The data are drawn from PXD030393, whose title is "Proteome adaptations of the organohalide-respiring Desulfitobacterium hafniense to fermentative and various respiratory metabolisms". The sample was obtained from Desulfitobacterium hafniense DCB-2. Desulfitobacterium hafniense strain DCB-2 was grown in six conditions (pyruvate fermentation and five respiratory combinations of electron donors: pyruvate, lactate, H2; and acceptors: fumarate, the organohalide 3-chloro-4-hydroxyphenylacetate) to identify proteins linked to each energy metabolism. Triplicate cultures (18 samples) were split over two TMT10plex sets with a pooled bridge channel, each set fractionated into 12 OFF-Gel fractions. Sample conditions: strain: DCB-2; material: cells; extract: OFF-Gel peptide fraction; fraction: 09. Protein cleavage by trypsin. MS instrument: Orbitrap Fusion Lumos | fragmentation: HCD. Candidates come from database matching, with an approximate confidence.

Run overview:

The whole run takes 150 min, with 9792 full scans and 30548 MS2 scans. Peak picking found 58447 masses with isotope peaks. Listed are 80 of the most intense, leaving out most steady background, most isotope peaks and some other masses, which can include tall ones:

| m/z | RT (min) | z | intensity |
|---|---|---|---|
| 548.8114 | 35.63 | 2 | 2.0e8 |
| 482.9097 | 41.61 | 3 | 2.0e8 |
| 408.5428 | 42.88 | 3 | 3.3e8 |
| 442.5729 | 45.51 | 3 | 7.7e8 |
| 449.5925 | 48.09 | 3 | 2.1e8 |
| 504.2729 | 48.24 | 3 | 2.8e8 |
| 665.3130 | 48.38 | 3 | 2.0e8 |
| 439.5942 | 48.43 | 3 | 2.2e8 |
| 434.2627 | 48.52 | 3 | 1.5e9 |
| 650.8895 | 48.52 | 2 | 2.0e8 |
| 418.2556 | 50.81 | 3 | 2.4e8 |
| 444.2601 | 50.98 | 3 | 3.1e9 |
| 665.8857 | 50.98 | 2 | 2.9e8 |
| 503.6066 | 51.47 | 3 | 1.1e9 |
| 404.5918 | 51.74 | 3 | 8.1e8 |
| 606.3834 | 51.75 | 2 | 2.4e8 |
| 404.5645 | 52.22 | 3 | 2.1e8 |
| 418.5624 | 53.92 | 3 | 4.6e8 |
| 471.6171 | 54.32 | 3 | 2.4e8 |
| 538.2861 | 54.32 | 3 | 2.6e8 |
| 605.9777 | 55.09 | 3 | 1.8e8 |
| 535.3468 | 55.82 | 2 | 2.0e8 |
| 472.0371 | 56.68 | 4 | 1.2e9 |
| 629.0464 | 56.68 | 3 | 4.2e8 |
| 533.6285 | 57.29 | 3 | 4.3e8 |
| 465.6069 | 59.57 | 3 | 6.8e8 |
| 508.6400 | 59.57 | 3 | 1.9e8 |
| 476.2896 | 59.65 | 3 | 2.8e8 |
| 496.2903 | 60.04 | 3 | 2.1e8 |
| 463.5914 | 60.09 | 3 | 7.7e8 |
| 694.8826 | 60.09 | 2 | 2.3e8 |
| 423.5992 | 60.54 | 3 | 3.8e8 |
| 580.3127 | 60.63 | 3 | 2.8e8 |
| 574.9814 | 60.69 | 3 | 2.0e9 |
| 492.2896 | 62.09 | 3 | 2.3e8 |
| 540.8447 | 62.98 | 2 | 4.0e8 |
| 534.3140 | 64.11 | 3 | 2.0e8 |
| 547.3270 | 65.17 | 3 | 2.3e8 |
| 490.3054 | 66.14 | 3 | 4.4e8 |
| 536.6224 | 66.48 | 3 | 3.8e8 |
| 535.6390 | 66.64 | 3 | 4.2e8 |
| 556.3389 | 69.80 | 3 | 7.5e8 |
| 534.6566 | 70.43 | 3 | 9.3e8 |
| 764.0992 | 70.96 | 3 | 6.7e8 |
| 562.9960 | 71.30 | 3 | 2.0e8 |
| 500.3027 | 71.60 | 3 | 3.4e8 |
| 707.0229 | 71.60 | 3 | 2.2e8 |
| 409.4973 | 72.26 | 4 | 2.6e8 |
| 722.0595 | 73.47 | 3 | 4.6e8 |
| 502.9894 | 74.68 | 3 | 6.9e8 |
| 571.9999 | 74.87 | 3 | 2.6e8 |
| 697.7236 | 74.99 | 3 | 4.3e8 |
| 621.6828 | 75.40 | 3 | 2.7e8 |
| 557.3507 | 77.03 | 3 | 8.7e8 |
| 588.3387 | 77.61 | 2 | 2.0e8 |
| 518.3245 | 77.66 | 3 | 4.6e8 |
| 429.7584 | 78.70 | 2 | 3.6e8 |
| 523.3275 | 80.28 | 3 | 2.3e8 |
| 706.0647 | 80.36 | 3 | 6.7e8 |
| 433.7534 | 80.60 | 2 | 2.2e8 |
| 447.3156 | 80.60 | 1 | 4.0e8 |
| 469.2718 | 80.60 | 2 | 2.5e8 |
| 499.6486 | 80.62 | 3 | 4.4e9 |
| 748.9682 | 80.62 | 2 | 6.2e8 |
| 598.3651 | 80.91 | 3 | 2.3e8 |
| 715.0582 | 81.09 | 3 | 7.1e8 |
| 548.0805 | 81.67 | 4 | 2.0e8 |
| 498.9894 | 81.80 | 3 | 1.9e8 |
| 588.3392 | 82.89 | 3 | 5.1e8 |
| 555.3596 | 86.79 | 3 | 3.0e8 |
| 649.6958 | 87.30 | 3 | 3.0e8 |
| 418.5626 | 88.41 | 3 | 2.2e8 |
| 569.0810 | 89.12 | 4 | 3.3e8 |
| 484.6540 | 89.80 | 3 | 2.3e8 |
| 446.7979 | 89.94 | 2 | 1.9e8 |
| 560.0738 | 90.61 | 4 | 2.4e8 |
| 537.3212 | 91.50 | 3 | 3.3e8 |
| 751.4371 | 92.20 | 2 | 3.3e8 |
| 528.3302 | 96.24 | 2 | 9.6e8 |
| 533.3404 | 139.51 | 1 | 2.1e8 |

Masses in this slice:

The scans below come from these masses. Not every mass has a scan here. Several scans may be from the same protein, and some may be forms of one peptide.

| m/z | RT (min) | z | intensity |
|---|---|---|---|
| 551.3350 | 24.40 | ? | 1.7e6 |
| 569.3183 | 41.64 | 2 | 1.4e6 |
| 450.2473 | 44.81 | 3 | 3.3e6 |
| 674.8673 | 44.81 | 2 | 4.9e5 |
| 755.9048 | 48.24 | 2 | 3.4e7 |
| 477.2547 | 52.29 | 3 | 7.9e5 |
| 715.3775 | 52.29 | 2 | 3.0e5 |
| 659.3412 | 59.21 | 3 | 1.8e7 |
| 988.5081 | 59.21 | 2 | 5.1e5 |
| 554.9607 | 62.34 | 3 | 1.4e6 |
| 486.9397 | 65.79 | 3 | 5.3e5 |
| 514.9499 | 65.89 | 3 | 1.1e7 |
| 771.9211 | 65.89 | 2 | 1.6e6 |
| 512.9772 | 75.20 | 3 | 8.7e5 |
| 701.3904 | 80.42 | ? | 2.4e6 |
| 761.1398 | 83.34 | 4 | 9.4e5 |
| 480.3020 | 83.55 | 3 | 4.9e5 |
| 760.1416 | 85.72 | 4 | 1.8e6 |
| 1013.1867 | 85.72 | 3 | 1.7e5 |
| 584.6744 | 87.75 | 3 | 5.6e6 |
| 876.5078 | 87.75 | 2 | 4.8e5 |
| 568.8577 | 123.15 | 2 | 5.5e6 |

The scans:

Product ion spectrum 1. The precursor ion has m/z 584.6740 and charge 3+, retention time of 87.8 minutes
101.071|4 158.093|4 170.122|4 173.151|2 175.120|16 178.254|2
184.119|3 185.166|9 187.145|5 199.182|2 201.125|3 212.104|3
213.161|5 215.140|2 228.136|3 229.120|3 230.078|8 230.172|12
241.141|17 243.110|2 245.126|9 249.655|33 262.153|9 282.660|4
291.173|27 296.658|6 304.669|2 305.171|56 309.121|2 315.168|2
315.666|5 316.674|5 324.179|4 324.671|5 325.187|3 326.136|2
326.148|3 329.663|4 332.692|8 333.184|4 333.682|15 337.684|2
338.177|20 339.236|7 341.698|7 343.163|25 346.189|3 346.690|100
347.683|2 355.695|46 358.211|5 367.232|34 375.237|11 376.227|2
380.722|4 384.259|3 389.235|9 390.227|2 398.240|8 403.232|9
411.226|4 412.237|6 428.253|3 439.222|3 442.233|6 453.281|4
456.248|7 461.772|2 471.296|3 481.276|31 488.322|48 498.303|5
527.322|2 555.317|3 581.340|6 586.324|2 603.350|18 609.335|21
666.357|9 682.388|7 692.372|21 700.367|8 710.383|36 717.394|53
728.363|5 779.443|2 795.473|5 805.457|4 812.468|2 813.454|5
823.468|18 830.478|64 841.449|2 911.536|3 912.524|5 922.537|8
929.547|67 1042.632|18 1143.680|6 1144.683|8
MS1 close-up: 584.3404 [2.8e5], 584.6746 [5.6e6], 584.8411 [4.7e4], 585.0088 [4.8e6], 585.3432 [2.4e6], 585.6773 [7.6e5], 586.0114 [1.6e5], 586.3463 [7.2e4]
Peptide: [TMT6plex]-HNQTIVLNDLLSR
Confidence in the match: 0.99
Source protein: Uncharacterized protein (Dhaf_0630, B8FV50)
Identified fragments:
175.120 → y1
262.153 → y2
375.237 → y3
488.322 → y4
603.350 → y5
717.394 → y6
830.478 → y7
929.547 → y8
1042.632 → y9
1143.680 → y10
367.232 → b1
184.119 → b1^2
481.276 → b2
241.141 → b2^2
609.335 → b3
305.171 → b3^2
710.383 → b4
355.695 → b4^2
823.468 → b5
412.237 → b5^2
922.537 → b6
461.772 → b6^2
158.093 → y1-17
245.126 → y2-17
358.211 → y3-17
471.296 → y4-17
586.324 → y5-17
700.367 → y6-17
812.468 → y7-18
813.454 → y7-17
911.536 → y8-18
912.524 → y8-17
296.658 → b3-17^2
692.372 → b4-18
346.690 → b4-18^2
805.457 → b5-18
403.232 → b5-18^2
339.236 → a1
453.281 → a2
581.340 → a3
682.388 → a4
795.473 → a5
185.166 → int(IV-28)
187.145 → int(TI-28)
201.125 → int(LS)
213.161 → int(IV)
215.140 → int(TI)
228.136 → int(LN)
229.120 → int(DL)
230.078 → int(ND)
243.110 → int(NQ)
343.163 → int(LND)
442.233 → int(VLND)
456.248 → int(LNDL)
101.071 → immonium Q
230.172 → whole tag
1144.683 → y10 M+1

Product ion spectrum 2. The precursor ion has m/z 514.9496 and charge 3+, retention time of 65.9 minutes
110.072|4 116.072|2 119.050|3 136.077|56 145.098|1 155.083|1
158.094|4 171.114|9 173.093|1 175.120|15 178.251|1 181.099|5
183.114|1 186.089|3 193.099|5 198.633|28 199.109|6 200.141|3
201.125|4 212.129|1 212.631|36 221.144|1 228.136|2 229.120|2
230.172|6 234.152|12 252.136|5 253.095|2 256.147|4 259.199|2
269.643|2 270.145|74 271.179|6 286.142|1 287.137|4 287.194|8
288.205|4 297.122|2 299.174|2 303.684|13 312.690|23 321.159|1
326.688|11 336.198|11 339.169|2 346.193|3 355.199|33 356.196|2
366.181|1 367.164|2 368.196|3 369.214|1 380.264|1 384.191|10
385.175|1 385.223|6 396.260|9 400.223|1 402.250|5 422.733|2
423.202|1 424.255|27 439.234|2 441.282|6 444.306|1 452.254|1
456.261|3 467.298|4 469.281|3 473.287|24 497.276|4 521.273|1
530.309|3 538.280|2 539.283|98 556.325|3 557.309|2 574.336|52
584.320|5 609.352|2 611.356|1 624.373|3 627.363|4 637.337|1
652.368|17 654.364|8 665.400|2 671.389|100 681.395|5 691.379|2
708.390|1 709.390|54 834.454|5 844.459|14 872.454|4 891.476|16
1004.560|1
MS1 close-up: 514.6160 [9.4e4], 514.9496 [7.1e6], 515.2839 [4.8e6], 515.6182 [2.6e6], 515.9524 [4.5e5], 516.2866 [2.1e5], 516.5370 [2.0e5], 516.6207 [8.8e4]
Peptide: [TMT6plex]-GHDLGYPTANLR
Confidence in the match: 0.99
Source protein: Riboflavin biosynthesis protein (Dhaf_3672, B8FR02)
Identified fragments:
175.120 → y1
288.205 → y2
402.250 → y3
473.287 → y4
574.336 → y5
671.389 → y6
336.198 → y6^2
834.454 → y7
891.476 → y8
1004.560 → y9
287.194 → b1
424.255 → b2
212.631 → b2^2
539.283 → b3
270.145 → b3^2
652.368 → b4
326.688 → b4^2
709.390 → b5
355.199 → b5^2
872.454 → b6
158.094 → y1-17
271.179 → y2-17
385.223 → y3-17
456.261 → y4-17
556.325 → y5-18
557.309 → y5-17
654.364 → y6-17
521.273 → b3-18
691.379 → b5-18
346.193 → b5-18^2
259.199 → a1
396.260 → a2
624.373 → a4
681.395 → a5
844.459 → a6
145.098 → int(TA-28)
155.083 → int(TA-18)
171.114 → int(LG)
173.093 → int(TA)
181.099 → int(PT-18)
186.089 → int(AN)
199.109 → int(PT)
200.141 → int(NL-28)
201.125 → int(DL-28)
228.136 → int(NL)
229.120 → int(DL)
253.095 → int(HD)
286.142 → int(DLG)
287.137 → int(TAN)
299.174 → int(ANL)
366.181 → int(HDL)
384.191 → int(PTAN)
400.223 → int(TANL)
423.202 → int(HDLG)
497.276 → int(PTANL)
110.072 → immonium H
136.077 → immonium Y
230.172 → whole tag

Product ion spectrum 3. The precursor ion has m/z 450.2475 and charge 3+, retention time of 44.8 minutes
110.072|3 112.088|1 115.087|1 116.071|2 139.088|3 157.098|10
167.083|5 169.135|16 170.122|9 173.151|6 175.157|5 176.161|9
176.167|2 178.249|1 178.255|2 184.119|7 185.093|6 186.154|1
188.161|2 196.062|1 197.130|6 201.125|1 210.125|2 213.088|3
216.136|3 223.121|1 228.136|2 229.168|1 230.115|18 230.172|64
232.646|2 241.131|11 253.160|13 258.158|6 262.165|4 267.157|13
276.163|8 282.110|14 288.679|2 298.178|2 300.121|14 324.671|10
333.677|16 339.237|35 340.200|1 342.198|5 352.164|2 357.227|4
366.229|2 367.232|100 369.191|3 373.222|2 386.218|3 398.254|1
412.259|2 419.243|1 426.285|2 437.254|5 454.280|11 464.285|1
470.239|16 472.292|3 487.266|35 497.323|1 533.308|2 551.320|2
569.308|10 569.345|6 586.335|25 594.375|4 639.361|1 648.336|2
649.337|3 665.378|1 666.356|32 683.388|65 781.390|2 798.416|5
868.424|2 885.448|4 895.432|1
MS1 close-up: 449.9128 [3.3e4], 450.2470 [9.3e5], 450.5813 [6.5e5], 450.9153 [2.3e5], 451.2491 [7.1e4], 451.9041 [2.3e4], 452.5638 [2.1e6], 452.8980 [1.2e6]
Peptide: [TMT6plex]-HPSDPVTRPN
Confidence in the match: 0.99
Source protein: Anthranilate synthase (Dhaf_4375, B8FVH8)
Identified fragments:
230.115 → y2
386.218 → y3
487.266 → y4
586.335 → y5
683.388 → y6
342.198 → y6^2
798.416 → y7
885.448 → y8
367.232 → b1
184.119 → b1^2
464.285 → b2
232.646 → b2^2
551.320 → b3
276.163 → b3^2
333.677 → b4^2
213.088 → y2-17
369.191 → y3-17
470.239 → y4-17
569.308 → y5-17
665.378 → y6-18
666.356 → y6-17
781.390 → y7-17
868.424 → y8-17
533.308 → b3-18
267.157 → b3-18^2
648.336 → b4-18
324.671 → b4-18^2
339.237 → a1
157.098 → int(PS-28)
167.083 → int(PS-18)
169.135 → int(PV-28)
185.093 → int(PS)
197.130 → int(PV)
201.125 → int(VT)
258.158 → int(TR)
282.110 → int(PSD-18)
298.178 → int(PVT)
300.121 → int(PSD)
357.227 → int(VTR)
454.280 → int(PVTR)
110.072 → immonium H
112.088 → immonium R-17
230.172 → whole tag

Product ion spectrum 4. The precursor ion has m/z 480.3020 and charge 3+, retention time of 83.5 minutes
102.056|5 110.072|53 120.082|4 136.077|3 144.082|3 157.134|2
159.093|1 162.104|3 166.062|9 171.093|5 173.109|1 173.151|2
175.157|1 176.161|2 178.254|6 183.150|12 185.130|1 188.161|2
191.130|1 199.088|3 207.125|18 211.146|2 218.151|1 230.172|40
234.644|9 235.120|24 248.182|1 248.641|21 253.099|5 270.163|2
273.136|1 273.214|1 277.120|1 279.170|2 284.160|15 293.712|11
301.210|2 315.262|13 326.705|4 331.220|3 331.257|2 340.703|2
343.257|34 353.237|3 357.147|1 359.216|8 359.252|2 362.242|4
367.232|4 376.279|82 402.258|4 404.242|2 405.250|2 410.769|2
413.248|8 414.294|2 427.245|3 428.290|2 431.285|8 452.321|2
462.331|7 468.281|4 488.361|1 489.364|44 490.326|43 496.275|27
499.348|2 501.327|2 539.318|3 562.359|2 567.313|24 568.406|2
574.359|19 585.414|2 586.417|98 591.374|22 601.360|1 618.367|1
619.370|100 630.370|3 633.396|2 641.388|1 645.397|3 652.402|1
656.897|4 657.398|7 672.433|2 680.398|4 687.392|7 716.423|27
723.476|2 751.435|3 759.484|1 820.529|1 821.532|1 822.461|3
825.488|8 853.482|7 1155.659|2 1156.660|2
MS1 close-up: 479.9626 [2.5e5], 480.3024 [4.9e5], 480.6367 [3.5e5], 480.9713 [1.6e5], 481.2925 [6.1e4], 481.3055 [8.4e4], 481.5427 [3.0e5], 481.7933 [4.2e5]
Peptide: [TMT6plex]-LFEPHPLK[TMT6plex]
Confidence in the match: 0.99
Source protein: Riboflavin biosynthesis protein (Dhaf_3672, B8FR02)
Identified fragments:
376.279 → y1
489.364 → y2
586.417 → y3
293.712 → y3^2
723.476 → y4
362.242 → y4^2
820.529 → y5
410.769 → y5^2
343.257 → b1
490.326 → b2
619.370 → b3
716.423 → b4
853.482 → b5
427.245 → b5^2
359.252 → y1-17
568.406 → y3-18
402.258 → y5-17^2
601.360 → b3-18
315.262 → a1
462.331 → a2
591.374 → a3
825.488 → a5
183.150 → int(PL-28)
207.125 → int(PH-28)
211.146 → int(PL)
235.120 → int(PH)
277.120 → int(FE)
102.056 → immonium E
110.072 → immonium H
120.082 → immonium F
230.172 → whole tag

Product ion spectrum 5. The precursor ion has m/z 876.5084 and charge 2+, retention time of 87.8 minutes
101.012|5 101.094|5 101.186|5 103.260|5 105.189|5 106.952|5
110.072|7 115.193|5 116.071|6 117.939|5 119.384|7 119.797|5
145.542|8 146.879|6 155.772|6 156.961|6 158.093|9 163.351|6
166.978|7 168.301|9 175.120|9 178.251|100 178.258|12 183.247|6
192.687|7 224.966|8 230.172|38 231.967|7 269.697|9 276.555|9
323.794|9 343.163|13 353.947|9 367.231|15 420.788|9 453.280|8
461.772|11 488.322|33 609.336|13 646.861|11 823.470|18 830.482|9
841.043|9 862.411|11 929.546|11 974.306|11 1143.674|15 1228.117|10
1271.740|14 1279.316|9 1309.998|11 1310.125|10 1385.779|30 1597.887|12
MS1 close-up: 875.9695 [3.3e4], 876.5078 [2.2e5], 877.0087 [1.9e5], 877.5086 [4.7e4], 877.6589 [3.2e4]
The same neutral mass as scan 1, in a different charge state and at about the same time. Recurring here: that scan's b3, b5, b6^2, y1, y4, y7, y8 and y10.
Peptide: [TMT6plex]-HNQTIVLNDLLSR
Confidence in the match: 0.99
Source protein: Uncharacterized protein (Dhaf_0630, B8FV50)
Identified fragments:
175.120 → y1
488.322 → y4
830.482 → y7
929.546 → y8
1143.674 → y10
1271.740 → y11
1385.779 → y12
367.231 → b1
609.336 → b3
823.470 → b5
461.772 → b6^2
158.093 → y1-17
453.280 → a2
343.163 → int(LND)
110.072 → immonium H
230.172 → whole tag

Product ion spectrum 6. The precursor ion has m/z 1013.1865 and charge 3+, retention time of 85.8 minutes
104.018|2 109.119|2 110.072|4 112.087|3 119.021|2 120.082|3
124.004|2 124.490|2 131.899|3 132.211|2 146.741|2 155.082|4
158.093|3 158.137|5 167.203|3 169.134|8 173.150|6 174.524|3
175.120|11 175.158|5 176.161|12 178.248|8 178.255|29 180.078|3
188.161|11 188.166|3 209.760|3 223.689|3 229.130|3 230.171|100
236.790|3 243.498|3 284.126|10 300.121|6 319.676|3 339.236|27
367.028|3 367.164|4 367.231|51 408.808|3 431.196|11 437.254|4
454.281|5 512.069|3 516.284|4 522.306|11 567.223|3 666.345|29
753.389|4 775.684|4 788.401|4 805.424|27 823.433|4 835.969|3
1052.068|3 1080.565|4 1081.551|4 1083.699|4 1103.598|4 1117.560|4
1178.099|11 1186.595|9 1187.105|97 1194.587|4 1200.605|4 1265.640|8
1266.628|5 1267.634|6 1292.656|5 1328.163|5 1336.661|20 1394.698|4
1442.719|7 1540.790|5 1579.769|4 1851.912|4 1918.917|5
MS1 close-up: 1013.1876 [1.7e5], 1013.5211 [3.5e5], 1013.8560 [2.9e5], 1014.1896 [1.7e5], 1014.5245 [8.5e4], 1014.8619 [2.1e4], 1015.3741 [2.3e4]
Relative to scan 3, the neutral mass is about 1688.82 Da heavier. The peaks in common include that scan's b1. Shifted by that mass, divided by the ion's charge: scan 3's y2 to 1918.917 (y16 here), y6^2 to 1186.595 (y20^2 here).
Peptide: [TMT6plex]-HPSDPVTRPNQWQANFQPGEFISR
Confidence in the match: 0.90
Source protein: Anthranilate synthase (Dhaf_4375, B8FVH8)
Identified fragments:
175.120 → y1
522.306 → y4
805.424 → y7
1080.565 → y9
1194.587 → y10
1265.640 → y11
1579.769 → y13
1918.917 → y16
1186.595 → y20^2
367.231 → b1
666.345 → b4
158.093 → y1-17
788.401 → y7-17
1178.099 → y20-17^2
339.236 → a1
284.126 → int(PGE)
300.121 → int(PSD)
431.196 → int(PGEF)
454.281 → int(PVTR)
110.072 → immonium H
112.087 → immonium R-17
120.082 → immonium F
230.171 → whole tag

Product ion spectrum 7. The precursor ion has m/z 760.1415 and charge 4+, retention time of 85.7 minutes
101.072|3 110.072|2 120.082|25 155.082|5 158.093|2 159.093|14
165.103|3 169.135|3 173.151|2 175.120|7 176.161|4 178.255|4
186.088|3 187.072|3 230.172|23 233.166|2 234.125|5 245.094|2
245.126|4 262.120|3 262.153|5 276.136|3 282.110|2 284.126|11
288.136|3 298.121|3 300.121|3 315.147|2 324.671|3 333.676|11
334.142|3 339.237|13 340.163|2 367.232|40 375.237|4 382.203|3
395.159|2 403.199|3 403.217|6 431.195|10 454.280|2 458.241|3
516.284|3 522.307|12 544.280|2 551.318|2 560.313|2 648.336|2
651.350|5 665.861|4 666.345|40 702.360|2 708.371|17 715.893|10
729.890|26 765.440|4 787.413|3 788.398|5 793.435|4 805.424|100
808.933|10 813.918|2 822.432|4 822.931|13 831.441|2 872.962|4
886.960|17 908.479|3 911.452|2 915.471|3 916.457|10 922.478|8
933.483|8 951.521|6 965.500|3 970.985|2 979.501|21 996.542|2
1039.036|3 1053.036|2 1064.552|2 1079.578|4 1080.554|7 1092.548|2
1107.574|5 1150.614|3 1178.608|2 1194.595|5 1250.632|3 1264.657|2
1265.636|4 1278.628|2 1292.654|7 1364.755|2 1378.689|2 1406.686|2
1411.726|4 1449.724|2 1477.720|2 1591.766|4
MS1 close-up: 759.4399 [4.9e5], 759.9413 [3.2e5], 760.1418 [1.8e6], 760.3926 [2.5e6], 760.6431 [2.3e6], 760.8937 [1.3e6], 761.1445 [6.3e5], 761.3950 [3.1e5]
The same neutral mass as scan 6, in a different charge state and at about the same time. Shared peaks include that scan's b1, b4, y1, y4, y7, y9, y10 and y11.
Peptide: [TMT6plex]-HPSDPVTRPNQWQANFQPGEFISR
Confidence in the match: 0.99
Source protein: Anthranilate synthase (Dhaf_4375, B8FVH8)
Identified fragments:
175.120 → y1
262.153 → y2
375.237 → y3
522.307 → y4
651.350 → y5
708.371 → y6
805.424 → y7
403.217 → y7^2
933.483 → y8
1080.554 → y9
1194.595 → y10
1265.636 → y11
367.232 → b1
551.318 → b3
666.345 → b4
333.676 → b4^2
382.203 → b5^2
560.313 → b8^2
665.861 → b10^2
729.890 → b11^2
822.931 → b12^2
886.960 → b13^2
922.478 → b14^2
979.501 → b15^2
1053.036 → b16^2
702.360 → b16^3
158.093 → y1-17
245.126 → y2-17
787.413 → y7-18
788.398 → y7-17
915.471 → y8-18
916.457 → y8-17
458.241 → y8-18^2
1278.628 → y22-18^2
648.336 → b4-18
324.671 → b4-18^2
813.918 → b12-18^2
970.985 → b15-17^2
339.237 → a1
155.082 → int(PG)
186.088 → int(AN)
187.072 → int(GE)
234.125 → int(NF-28)
262.120 → int(NF)
276.136 → int(FQ)
282.110 → int(PSD-18)
284.126 → int(PGE)
300.121 → int(PSD)
315.147 → int(QW)
334.142 → int(GEF)
340.163 → int(PNQ)
431.195 → int(PGEF)
454.280 → int(PVTR)
544.280 → int(PGEFI)
101.072 → immonium Q
110.072 → immonium H
120.082 → immonium F
159.093 → immonium W
230.172 → whole tag

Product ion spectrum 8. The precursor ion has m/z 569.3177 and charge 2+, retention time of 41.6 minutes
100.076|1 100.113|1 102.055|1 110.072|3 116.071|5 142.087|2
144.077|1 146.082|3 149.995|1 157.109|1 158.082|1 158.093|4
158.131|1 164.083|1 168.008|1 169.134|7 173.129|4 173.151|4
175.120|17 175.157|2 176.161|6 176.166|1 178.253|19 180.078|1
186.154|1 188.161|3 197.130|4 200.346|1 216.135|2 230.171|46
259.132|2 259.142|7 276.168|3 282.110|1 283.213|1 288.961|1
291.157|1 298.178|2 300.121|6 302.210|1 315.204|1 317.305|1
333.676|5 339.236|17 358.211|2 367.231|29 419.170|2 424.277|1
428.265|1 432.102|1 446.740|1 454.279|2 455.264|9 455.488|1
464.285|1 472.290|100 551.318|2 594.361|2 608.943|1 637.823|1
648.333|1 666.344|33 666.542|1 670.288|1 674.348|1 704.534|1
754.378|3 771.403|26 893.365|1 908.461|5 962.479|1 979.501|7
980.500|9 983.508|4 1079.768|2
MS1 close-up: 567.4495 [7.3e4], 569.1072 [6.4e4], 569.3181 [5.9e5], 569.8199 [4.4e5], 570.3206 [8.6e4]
Compared with scan 3, this peptide measures about 211.10 Da lighter. The peaks in common include that scan's b1, b2, b3 and b4^2. Moved by the same mass: that scan's y3 to 175.120 (y1 here), y4 to 276.168 (y2 here), y6 to 472.290 (y4 here), y8 to 674.348 (y6 here).
Peptide: [TMT6plex]-HPSDPVTR
Confidence in the match: 0.99
Source protein: Anthranilate synthase (Dhaf_4375, B8FVH8)
Identified fragments:
175.120 → y1
276.168 → y2
472.290 → y4
674.348 → y6
771.403 → y7
367.231 → b1
464.285 → b2
551.318 → b3
666.344 → b4
333.676 → b4^2
157.109 → y1-18
158.093 → y1-17
259.142 → y2-17
358.211 → y3-17
454.279 → y4-18
455.264 → y4-17
754.378 → y7-17
648.333 → b4-18
339.236 → a1
169.134 → int(PV-28)
197.130 → int(PV)
282.110 → int(PSD-18)
298.178 → int(PVT)
300.121 → int(PSD)
110.072 → immonium H
230.171 → whole tag

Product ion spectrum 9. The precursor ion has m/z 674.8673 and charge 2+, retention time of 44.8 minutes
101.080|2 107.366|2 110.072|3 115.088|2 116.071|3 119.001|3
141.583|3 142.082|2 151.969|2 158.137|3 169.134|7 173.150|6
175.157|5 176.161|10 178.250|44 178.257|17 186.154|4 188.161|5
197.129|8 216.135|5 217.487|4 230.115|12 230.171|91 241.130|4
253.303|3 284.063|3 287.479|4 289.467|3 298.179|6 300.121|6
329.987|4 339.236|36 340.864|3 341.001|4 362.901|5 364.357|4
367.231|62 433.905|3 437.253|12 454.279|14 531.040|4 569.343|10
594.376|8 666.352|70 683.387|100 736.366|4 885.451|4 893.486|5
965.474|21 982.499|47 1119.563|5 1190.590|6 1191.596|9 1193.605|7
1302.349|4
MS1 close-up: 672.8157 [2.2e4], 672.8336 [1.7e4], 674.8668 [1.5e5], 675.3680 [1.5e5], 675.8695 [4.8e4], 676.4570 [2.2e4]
Same neutral mass as scan 3, in a different charge state and at about the same time. Shared peaks include that scan's b1, y2, y6 and y8.
Peptide: [TMT6plex]-HPSDPVTRPN
Confidence in the match: 0.55
Source protein: Anthranilate synthase (Dhaf_4375, B8FVH8), if the peptide is right
Identified fragments:
230.115 → y2
683.387 → y6
885.451 → y8
982.499 → y9
367.231 → b1
965.474 → y9-17
339.236 → a1
169.134 → int(PV-28)
197.129 → int(PV)
298.179 → int(PVT)
300.121 → int(PSD)
454.279 → int(PVTR)
110.072 → immonium H
230.171 → whole tag

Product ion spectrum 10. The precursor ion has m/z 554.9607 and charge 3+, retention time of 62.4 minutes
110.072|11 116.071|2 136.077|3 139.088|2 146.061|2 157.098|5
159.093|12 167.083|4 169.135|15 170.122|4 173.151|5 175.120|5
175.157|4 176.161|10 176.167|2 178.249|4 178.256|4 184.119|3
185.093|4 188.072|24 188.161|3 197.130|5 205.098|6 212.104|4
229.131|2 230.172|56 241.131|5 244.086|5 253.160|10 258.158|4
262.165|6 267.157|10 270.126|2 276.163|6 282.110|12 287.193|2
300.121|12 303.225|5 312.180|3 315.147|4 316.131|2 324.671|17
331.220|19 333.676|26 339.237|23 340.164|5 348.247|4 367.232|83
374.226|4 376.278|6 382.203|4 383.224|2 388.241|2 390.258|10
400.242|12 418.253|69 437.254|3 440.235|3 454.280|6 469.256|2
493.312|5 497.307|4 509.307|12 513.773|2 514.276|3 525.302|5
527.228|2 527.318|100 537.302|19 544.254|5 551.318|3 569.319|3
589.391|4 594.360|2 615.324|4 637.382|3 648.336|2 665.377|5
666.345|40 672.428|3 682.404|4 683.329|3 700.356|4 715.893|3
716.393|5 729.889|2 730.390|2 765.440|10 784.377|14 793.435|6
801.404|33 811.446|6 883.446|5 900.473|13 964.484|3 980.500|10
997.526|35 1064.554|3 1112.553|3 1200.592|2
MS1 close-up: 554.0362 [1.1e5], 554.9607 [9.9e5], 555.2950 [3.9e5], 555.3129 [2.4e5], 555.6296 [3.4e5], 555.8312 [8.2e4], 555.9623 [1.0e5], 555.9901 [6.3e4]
Relative to scan 3, this peptide measures about 314.14 Da heavier. Recurring here: that scan's b1, b1^2, b3, b3^2 and b4^2. Moved by the same mass: that scan's y2 to 544.254 (y4 here), y3 to 700.356 (y5 here), y4 to 801.404 (y6 here), y5 to 900.473 (y7 here), y6 to 997.526 (y8 here).
Peptide: [TMT6plex]-HPSDPVTRPNQW
Confidence in the match: 0.99
Source protein: Anthranilate synthase (Dhaf_4375, B8FVH8)
Identified fragments:
205.098 → y1
544.254 → y4
700.356 → y5
801.404 → y6
900.473 → y7
997.526 → y8
1112.553 → y9
367.232 → b1
184.119 → b1^2
551.318 → b3
276.163 → b3^2
666.345 → b4
333.676 → b4^2
382.203 → b5^2
729.889 → b11^2
315.147 → y2-18
316.131 → y2-17
527.228 → y4-17
683.329 → y5-17
784.377 → y6-17
883.446 → y7-17
980.500 → y8-17
267.157 → b3-18^2
648.336 → b4-18
324.671 → b4-18^2
339.237 → a1
282.110 → int(PSD-18)
300.121 → int(PSD)
340.164 → int(PNQ)
454.280 → int(PVTR)
469.256 → int(TRPN)
665.377 → int(PVTRPN)
110.072 → immonium H
159.093 → immonium W
230.172 → whole tag
730.390 → b11^2 M+1

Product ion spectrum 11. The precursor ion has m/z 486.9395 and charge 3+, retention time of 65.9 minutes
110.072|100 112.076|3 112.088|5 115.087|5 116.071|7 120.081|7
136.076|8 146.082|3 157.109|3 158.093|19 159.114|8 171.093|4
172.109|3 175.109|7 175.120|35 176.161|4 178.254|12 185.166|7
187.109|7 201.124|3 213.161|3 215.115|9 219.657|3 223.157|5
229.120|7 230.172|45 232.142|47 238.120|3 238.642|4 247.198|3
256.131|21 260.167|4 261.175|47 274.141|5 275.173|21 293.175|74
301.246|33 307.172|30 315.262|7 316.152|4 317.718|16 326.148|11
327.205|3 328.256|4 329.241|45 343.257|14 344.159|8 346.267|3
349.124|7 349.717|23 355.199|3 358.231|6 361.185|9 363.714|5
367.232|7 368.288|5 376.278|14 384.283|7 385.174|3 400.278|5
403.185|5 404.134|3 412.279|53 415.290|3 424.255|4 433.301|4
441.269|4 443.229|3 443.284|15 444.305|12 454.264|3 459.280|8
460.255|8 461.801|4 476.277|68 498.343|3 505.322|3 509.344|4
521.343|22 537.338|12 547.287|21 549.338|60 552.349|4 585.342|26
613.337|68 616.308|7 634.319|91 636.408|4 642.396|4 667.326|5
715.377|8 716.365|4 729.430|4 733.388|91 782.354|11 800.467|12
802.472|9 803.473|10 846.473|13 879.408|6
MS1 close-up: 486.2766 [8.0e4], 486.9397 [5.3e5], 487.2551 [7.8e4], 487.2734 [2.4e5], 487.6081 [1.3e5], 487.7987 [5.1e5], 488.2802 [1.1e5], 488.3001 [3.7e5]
Peptide: [TMT6plex]-VM[Oxidation]HIVSSVEGR
Confidence in the match: 0.99
Source protein: Anthranilate synthase (Dhaf_4375, B8FVH8)
Identified fragments:
175.120 → y1
232.142 → y2
361.185 → y3
460.255 → y4
547.287 → y5
634.319 → y6
733.388 → y7
846.473 → y8
329.241 → b1
476.277 → b2
613.337 → b3
307.172 → b3^2
363.714 → b4^2
157.109 → y1-18
158.093 → y1-17
215.115 → y2-17
344.159 → y3-17
443.229 → y4-17
616.308 → y6-18
715.377 → y7-18
716.365 → y7-17
412.279 → b2-64
549.338 → b3-64
301.246 → a1
585.342 → a3
159.114 → int(VS-28)
185.166 → int(IV-28)
187.109 → int(VS)
201.124 → int(VE-28)
213.161 → int(IV)
229.120 → int(VE)
256.131 → int(VSS-18)
274.141 → int(VSS)
316.152 → int(SVE)
403.185 → int(SSVE)
110.072 → immonium H
112.088 → immonium R-17
230.172 → whole tag

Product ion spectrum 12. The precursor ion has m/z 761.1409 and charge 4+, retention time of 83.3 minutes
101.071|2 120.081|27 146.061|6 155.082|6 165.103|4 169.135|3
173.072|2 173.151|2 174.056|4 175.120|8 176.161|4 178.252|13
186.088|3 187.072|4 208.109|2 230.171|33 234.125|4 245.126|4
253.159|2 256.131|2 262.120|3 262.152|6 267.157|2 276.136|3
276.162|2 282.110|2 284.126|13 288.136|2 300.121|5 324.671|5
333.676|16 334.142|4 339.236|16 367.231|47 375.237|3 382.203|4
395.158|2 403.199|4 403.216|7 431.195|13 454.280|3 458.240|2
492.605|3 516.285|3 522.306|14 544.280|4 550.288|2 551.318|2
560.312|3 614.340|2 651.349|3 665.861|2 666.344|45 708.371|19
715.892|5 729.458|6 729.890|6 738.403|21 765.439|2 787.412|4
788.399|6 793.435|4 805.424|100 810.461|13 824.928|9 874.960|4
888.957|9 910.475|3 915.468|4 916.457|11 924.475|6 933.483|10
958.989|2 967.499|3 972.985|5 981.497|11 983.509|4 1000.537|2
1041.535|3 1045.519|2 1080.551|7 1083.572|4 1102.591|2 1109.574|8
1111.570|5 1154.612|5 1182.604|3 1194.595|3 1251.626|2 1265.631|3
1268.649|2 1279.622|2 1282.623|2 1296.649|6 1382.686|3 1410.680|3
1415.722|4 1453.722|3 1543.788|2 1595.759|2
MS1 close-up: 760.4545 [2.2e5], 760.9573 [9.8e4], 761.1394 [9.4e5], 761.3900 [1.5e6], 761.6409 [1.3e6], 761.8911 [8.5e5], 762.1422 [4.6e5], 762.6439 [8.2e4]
Relative to scan 6, the neutral mass is about 4.00 Da heavier. Shared peaks include that scan's b1, b4, y1, y4, y7, y9, y10 and y11.
Peptide: [TMT6plex]-HPSDPVTRPNQW[Trp->Kynurenin]QANFQPGEFISR
Confidence in the match: 0.90
Source protein: Anthranilate synthase (Dhaf_4375, B8FVH8)
Identified fragments:
175.120 → y1
262.152 → y2
375.237 → y3
522.306 → y4
651.349 → y5
708.371 → y6
805.424 → y7
403.216 → y7^2
933.483 → y8
1080.551 → y9
1194.595 → y10
1265.631 → y11
367.231 → b1
551.318 → b3
276.162 → b3^2
666.344 → b4
333.676 → b4^2
382.203 → b5^2
560.312 → b8^2
665.861 → b10^2
729.890 → b11^2
824.928 → b12^2
550.288 → b12^3
888.957 → b13^2
924.475 → b14^2
981.497 → b15^2
245.126 → y2-17
787.412 → y7-18
788.399 → y7-17
915.468 → y8-18
916.457 → y8-17
458.240 → y8-18^2
267.157 → b3-18^2
324.671 → b4-18^2
1102.591 → b8-17
972.985 → b15-17^2
1251.626 → b20-18^2
339.236 → a1
155.082 → int(PG)
186.088 → int(AN)
187.072 → int(GE)
234.125 → int(NF-28)
262.120 → int(NF)
276.136 → int(FQ)
282.110 → int(PSD-18)
284.126 → int(PGE)
300.121 → int(PSD)
334.142 → int(GEF)
431.195 → int(PGEF)
454.280 → int(PVTR)
544.280 → int(PGEFI)
101.071 → immonium Q
120.081 → immonium F
230.171 → whole tag

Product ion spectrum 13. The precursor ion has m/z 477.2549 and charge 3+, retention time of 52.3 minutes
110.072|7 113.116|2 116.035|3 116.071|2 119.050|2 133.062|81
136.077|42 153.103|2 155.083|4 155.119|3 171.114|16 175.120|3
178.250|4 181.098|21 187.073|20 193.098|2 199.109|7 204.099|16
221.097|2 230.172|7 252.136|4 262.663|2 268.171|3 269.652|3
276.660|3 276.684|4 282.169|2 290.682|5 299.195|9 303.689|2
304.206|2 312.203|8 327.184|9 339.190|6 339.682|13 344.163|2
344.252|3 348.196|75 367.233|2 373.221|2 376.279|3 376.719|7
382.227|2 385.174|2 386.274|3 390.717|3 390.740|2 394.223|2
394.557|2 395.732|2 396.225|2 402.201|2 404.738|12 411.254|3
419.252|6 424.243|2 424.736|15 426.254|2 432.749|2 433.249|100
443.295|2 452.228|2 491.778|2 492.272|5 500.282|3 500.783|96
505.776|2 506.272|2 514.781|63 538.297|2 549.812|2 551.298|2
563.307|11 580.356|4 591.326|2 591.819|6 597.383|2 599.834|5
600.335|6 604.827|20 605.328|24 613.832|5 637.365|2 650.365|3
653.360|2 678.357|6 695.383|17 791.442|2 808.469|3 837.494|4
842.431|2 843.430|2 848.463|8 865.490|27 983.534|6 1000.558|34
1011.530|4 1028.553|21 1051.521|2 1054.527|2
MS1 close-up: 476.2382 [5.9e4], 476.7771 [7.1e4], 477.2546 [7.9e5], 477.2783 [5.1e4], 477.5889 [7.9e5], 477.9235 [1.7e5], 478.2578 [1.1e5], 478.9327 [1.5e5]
Peptide: [TMT6plex]-RGHDLGYPTAN
Confidence in the match: 0.99
Source protein: Riboflavin biosynthesis protein (Dhaf_3672, B8FR02)
Identified fragments:
133.062 → y1
204.099 → y2
402.201 → y4
386.274 → b1
443.295 → b2
580.356 → b3
290.682 → b3^2
695.383 → b4
348.196 → b4^2
808.469 → b5
404.738 → b5^2
865.490 → b6
433.249 → b6^2
1028.553 → b7
514.781 → b7^2
563.307 → b8^2
613.832 → b9^2
116.035 → y1-17
187.073 → y2-17
385.174 → y4-17
282.169 → b3-17^2
678.357 → b4-17
339.190 → b4-18^2
339.682 → b4-17^2
791.442 → b5-17
395.732 → b5-18^2
396.225 → b5-17^2
848.463 → b6-17
424.243 → b6-18^2
424.736 → b6-17^2
1011.530 → b7-17
505.776 → b7-18^2
506.272 → b7-17^2
604.827 → b9-18^2
837.494 → a6
1000.558 → a7
171.114 → int(LG)
181.098 → int(PT-18)
199.109 → int(PT)
110.072 → immonium H
136.077 → immonium Y
230.172 → whole tag
605.328 → b9-18^2 M+1

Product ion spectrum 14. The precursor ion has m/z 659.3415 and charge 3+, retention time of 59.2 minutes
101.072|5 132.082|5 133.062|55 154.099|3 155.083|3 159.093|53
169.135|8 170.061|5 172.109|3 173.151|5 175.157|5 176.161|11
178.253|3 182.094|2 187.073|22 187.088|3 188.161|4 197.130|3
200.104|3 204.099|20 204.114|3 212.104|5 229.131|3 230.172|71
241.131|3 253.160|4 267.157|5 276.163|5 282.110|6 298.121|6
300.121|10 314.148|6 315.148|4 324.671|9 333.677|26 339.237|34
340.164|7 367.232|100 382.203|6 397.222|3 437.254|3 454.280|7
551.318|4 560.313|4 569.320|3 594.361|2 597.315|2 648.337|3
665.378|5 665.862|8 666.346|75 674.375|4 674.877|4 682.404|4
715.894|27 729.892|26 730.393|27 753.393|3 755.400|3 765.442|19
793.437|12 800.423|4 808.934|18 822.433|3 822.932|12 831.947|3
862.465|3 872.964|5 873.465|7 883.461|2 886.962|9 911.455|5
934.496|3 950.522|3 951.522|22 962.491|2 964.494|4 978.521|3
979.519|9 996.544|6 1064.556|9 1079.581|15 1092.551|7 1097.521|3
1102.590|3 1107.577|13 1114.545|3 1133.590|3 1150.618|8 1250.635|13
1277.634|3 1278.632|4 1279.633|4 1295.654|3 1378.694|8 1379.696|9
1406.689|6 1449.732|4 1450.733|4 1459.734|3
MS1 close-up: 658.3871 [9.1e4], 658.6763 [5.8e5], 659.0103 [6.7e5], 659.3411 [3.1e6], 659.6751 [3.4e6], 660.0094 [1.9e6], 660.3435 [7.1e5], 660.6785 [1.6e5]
Relative to scan 10, the neutral mass is about 313.14 Da heavier. Recurring here: that scan's b1, b3, b3^2, b4, b4^2, b5^2 and b11^2. Shifted by that mass: that scan's y6 to 1114.545 (y9 here).
Peptide: [TMT6plex]-HPSDPVTRPNQWQAN
Confidence in the match: 0.99
Source protein: Anthranilate synthase (Dhaf_4375, B8FVH8)
Identified fragments:
133.062 → y1
204.099 → y2
1114.545 → y9
367.232 → b1
551.318 → b3
276.163 → b3^2
666.346 → b4
333.677 → b4^2
382.203 → b5^2
862.465 → b6
560.313 → b8^2
665.862 → b10^2
729.892 → b11^2
822.932 → b12^2
886.962 → b13^2
187.073 → y2-17
314.148 → y3-18
1097.521 → y9-17
267.157 → b3-18^2
648.337 → b4-18
324.671 → b4-18^2
1102.590 → b8-17
339.237 → a1
169.135 → int(PV-28)
172.109 → int(QA-28)
197.130 → int(PV)
200.104 → int(QA)
212.104 → int(PN)
282.110 → int(PSD-18)
300.121 → int(PSD)
315.148 → int(QW)
340.164 → int(PNQ)
454.280 → int(PVTR)
665.378 → int(PVTRPN)
101.072 → immonium Q
159.093 → immonium W
230.172 → whole tag
730.393 → b11^2 M+1

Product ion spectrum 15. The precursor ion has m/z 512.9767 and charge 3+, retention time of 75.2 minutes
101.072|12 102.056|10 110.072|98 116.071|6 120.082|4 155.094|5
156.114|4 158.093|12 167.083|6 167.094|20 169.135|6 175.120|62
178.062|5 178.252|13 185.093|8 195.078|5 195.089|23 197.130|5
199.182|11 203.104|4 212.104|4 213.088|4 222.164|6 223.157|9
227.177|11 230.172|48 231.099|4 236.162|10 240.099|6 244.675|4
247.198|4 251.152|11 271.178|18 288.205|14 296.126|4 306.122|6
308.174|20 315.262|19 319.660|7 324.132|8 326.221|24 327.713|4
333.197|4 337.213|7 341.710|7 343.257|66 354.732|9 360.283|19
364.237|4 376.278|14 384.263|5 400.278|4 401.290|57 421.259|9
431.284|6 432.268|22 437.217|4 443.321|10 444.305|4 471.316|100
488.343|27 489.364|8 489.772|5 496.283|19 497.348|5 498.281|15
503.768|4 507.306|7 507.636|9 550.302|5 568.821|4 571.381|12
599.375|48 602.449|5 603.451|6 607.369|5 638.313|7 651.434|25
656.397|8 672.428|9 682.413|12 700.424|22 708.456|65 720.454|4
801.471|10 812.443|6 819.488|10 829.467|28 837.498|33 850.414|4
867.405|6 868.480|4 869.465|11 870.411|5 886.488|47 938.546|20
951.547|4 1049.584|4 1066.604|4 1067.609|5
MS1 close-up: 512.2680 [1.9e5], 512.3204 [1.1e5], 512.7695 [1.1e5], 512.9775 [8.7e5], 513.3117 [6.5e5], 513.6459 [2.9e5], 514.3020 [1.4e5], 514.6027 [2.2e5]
Peptide: [TMT6plex]-LQQTEGHLLIR
Confidence in the match: 0.99
Source protein: Cyclic nucleotide-binding protein (Dhaf_3170, B8G1E0)
Identified fragments:
175.120 → y1
288.205 → y2
401.290 → y3
651.434 → y5
326.221 → y5^2
708.456 → y6
354.732 → y6^2
837.498 → y7
938.546 → y8
1066.604 → y9
343.257 → b1
471.316 → b2
599.375 → b3
700.424 → b4
829.467 → b5
886.488 → b6
568.821 → b8^2
158.093 → y1-17
271.178 → y2-17
384.263 → y3-17
497.348 → y4-17
819.488 → y7-18
1049.584 → y9-17
682.413 → b4-18
812.443 → b5-17
868.480 → b6-18
869.465 → b6-17
503.768 → b7-17^2
315.262 → a1
443.321 → a2
571.381 → a3
672.428 → a4
801.471 → a5
507.306 → p-17^3
167.094 → int(GH-28)
195.089 → int(GH)
199.182 → int(LL-28)
203.104 → int(TE-28)
213.088 → int(TE-18)
223.157 → int(HL-28)
227.177 → int(LL)
231.099 → int(TE)
251.152 → int(HL)
306.122 → int(EGH-18)
308.174 → int(GHL)
324.132 → int(EGH)
364.237 → int(HLL)
421.259 → int(GHLL)
437.217 → int(EGHL)
101.072 → immonium Q
102.056 → immonium E
110.072 → immonium H
230.172 → whole tag
507.636 → p-17^3 M+1
1067.609 → y9 M+1

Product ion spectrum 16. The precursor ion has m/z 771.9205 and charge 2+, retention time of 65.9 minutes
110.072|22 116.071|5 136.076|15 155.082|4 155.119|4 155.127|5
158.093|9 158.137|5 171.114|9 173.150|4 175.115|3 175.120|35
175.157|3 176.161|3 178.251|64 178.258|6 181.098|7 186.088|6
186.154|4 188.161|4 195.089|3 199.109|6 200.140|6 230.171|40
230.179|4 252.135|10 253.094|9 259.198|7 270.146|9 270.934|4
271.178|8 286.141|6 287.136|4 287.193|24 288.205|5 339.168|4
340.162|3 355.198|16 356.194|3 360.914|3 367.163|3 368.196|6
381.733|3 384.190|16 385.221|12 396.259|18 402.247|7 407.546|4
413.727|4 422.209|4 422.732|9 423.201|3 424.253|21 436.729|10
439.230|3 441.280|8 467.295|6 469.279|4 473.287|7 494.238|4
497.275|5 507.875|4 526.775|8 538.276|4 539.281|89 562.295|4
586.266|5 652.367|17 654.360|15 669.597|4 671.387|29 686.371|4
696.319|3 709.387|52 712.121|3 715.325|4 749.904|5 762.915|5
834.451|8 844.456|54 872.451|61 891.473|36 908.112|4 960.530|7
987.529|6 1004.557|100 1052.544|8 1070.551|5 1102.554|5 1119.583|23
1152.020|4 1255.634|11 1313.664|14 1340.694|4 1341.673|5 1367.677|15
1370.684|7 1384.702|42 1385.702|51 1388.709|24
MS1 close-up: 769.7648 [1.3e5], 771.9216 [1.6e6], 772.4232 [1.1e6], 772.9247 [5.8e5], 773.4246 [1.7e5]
Same neutral mass as scan 2, at another charge and at about the same time. Shared peaks include that scan's y1, y2, y3, y4, y6, y7, y8 and y9.
Peptide: [TMT6plex]-GHDLGYPTANLR
Confidence in the match: 0.99
Source protein: Riboflavin biosynthesis protein (Dhaf_3672, B8FR02)
Identified fragments:
175.120 → y1
288.205 → y2
402.247 → y3
473.287 → y4
671.387 → y6
834.451 → y7
891.473 → y8
1004.557 → y9
1119.583 → y10
287.193 → b1
424.253 → b2
539.281 → b3
652.367 → b4
709.387 → b5
872.451 → b6
436.729 → b6^2
1070.551 → b8
1255.634 → b10
158.093 → y1-17
271.178 → y2-17
385.221 → y3-17
654.360 → y6-17
987.529 → y9-17
1102.554 → y10-17
1052.544 → b8-18
526.775 → b8-18^2
562.295 → b9-18^2
259.198 → a1
396.259 → a2
844.456 → a6
762.915 → p-18^2
171.114 → int(LG)
181.098 → int(PT-18)
186.088 → int(AN)
199.109 → int(PT)
252.135 → int(PTA-18)
253.094 → int(HD)
270.146 → int(PTA)
286.141 → int(DLG)
287.136 → int(TAN)
384.190 → int(PTAN)
423.201 → int(HDLG)
497.275 → int(PTANL)
110.072 → immonium H
136.076 → immonium Y
230.171 → whole tag

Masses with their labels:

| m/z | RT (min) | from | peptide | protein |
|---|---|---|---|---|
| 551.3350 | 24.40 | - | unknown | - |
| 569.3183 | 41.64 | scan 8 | [TMT6plex]-HPSDPVTR | Anthranilate synthase (B8FVH8) |
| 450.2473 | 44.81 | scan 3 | [TMT6plex]-HPSDPVTRPN | Anthranilate synthase (B8FVH8) |
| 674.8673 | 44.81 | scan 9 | [TMT6plex]-HPSDPVTRPN (uncertain) | Anthranilate synthase (B8FVH8), if the peptide is right |
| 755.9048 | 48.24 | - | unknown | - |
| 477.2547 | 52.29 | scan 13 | [TMT6plex]-RGHDLGYPTAN | Riboflavin biosynthesis protein (B8FR02) |
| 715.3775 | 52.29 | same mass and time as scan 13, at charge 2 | [TMT6plex]-RGHDLGYPTAN | Riboflavin biosynthesis protein (B8FR02) |
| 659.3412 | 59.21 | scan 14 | [TMT6plex]-HPSDPVTRPNQWQAN | Anthranilate synthase (B8FVH8) |
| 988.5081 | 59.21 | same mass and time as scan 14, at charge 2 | [TMT6plex]-HPSDPVTRPNQWQAN | Anthranilate synthase (B8FVH8) |
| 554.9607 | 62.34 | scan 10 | [TMT6plex]-HPSDPVTRPNQW | Anthranilate synthase (B8FVH8) |
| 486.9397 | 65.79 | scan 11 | [TMT6plex]-VM[Oxidation]HIVSSVEGR | Anthranilate synthase (B8FVH8) |
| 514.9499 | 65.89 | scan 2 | [TMT6plex]-GHDLGYPTANLR | Riboflavin biosynthesis protein (B8FR02) |
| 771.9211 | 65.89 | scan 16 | [TMT6plex]-GHDLGYPTANLR | Riboflavin biosynthesis protein (B8FR02) |
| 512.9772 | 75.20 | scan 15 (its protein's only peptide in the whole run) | [TMT6plex]-LQQTEGHLLIR | Cyclic nucleotide-binding protein (B8G1E0) (rests on one peptide) |
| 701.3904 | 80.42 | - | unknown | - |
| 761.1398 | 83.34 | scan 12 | [TMT6plex]-HPSDPVTRPNQW[Trp->Kynurenin]QANFQPGEFISR | Anthranilate synthase (B8FVH8) |
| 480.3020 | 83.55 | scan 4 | [TMT6plex]-LFEPHPLK[TMT6plex] | Riboflavin biosynthesis protein (B8FR02) |
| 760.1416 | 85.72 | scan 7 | [TMT6plex]-HPSDPVTRPNQWQANFQPGEFISR | Anthranilate synthase (B8FVH8) |
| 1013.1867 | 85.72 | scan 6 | [TMT6plex]-HPSDPVTRPNQWQANFQPGEFISR | Anthranilate synthase (B8FVH8) |
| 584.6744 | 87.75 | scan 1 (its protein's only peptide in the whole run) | [TMT6plex]-HNQTIVLNDLLSR | Uncharacterized protein (B8FV50) (rests on one peptide) |
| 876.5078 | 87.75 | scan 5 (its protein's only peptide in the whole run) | [TMT6plex]-HNQTIVLNDLLSR | Uncharacterized protein (B8FV50) (rests on one peptide) |
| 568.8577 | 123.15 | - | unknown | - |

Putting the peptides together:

- Scans 2, 4, 13 and 16: 3 peptides of Riboflavin biosynthesis protein (Dhaf_3672, B8FR02). These scans cover residues 51-58 and 197-209 of its 318 residues.
- Scans 3, 6, 7, 8, 10, 11, 12 and 14: 6 peptides of Anthranilate synthase (Dhaf_4375, B8FVH8). These scans cover residues 196-219 and 360-370 of its 477 residues. Scan 9 may belong here too.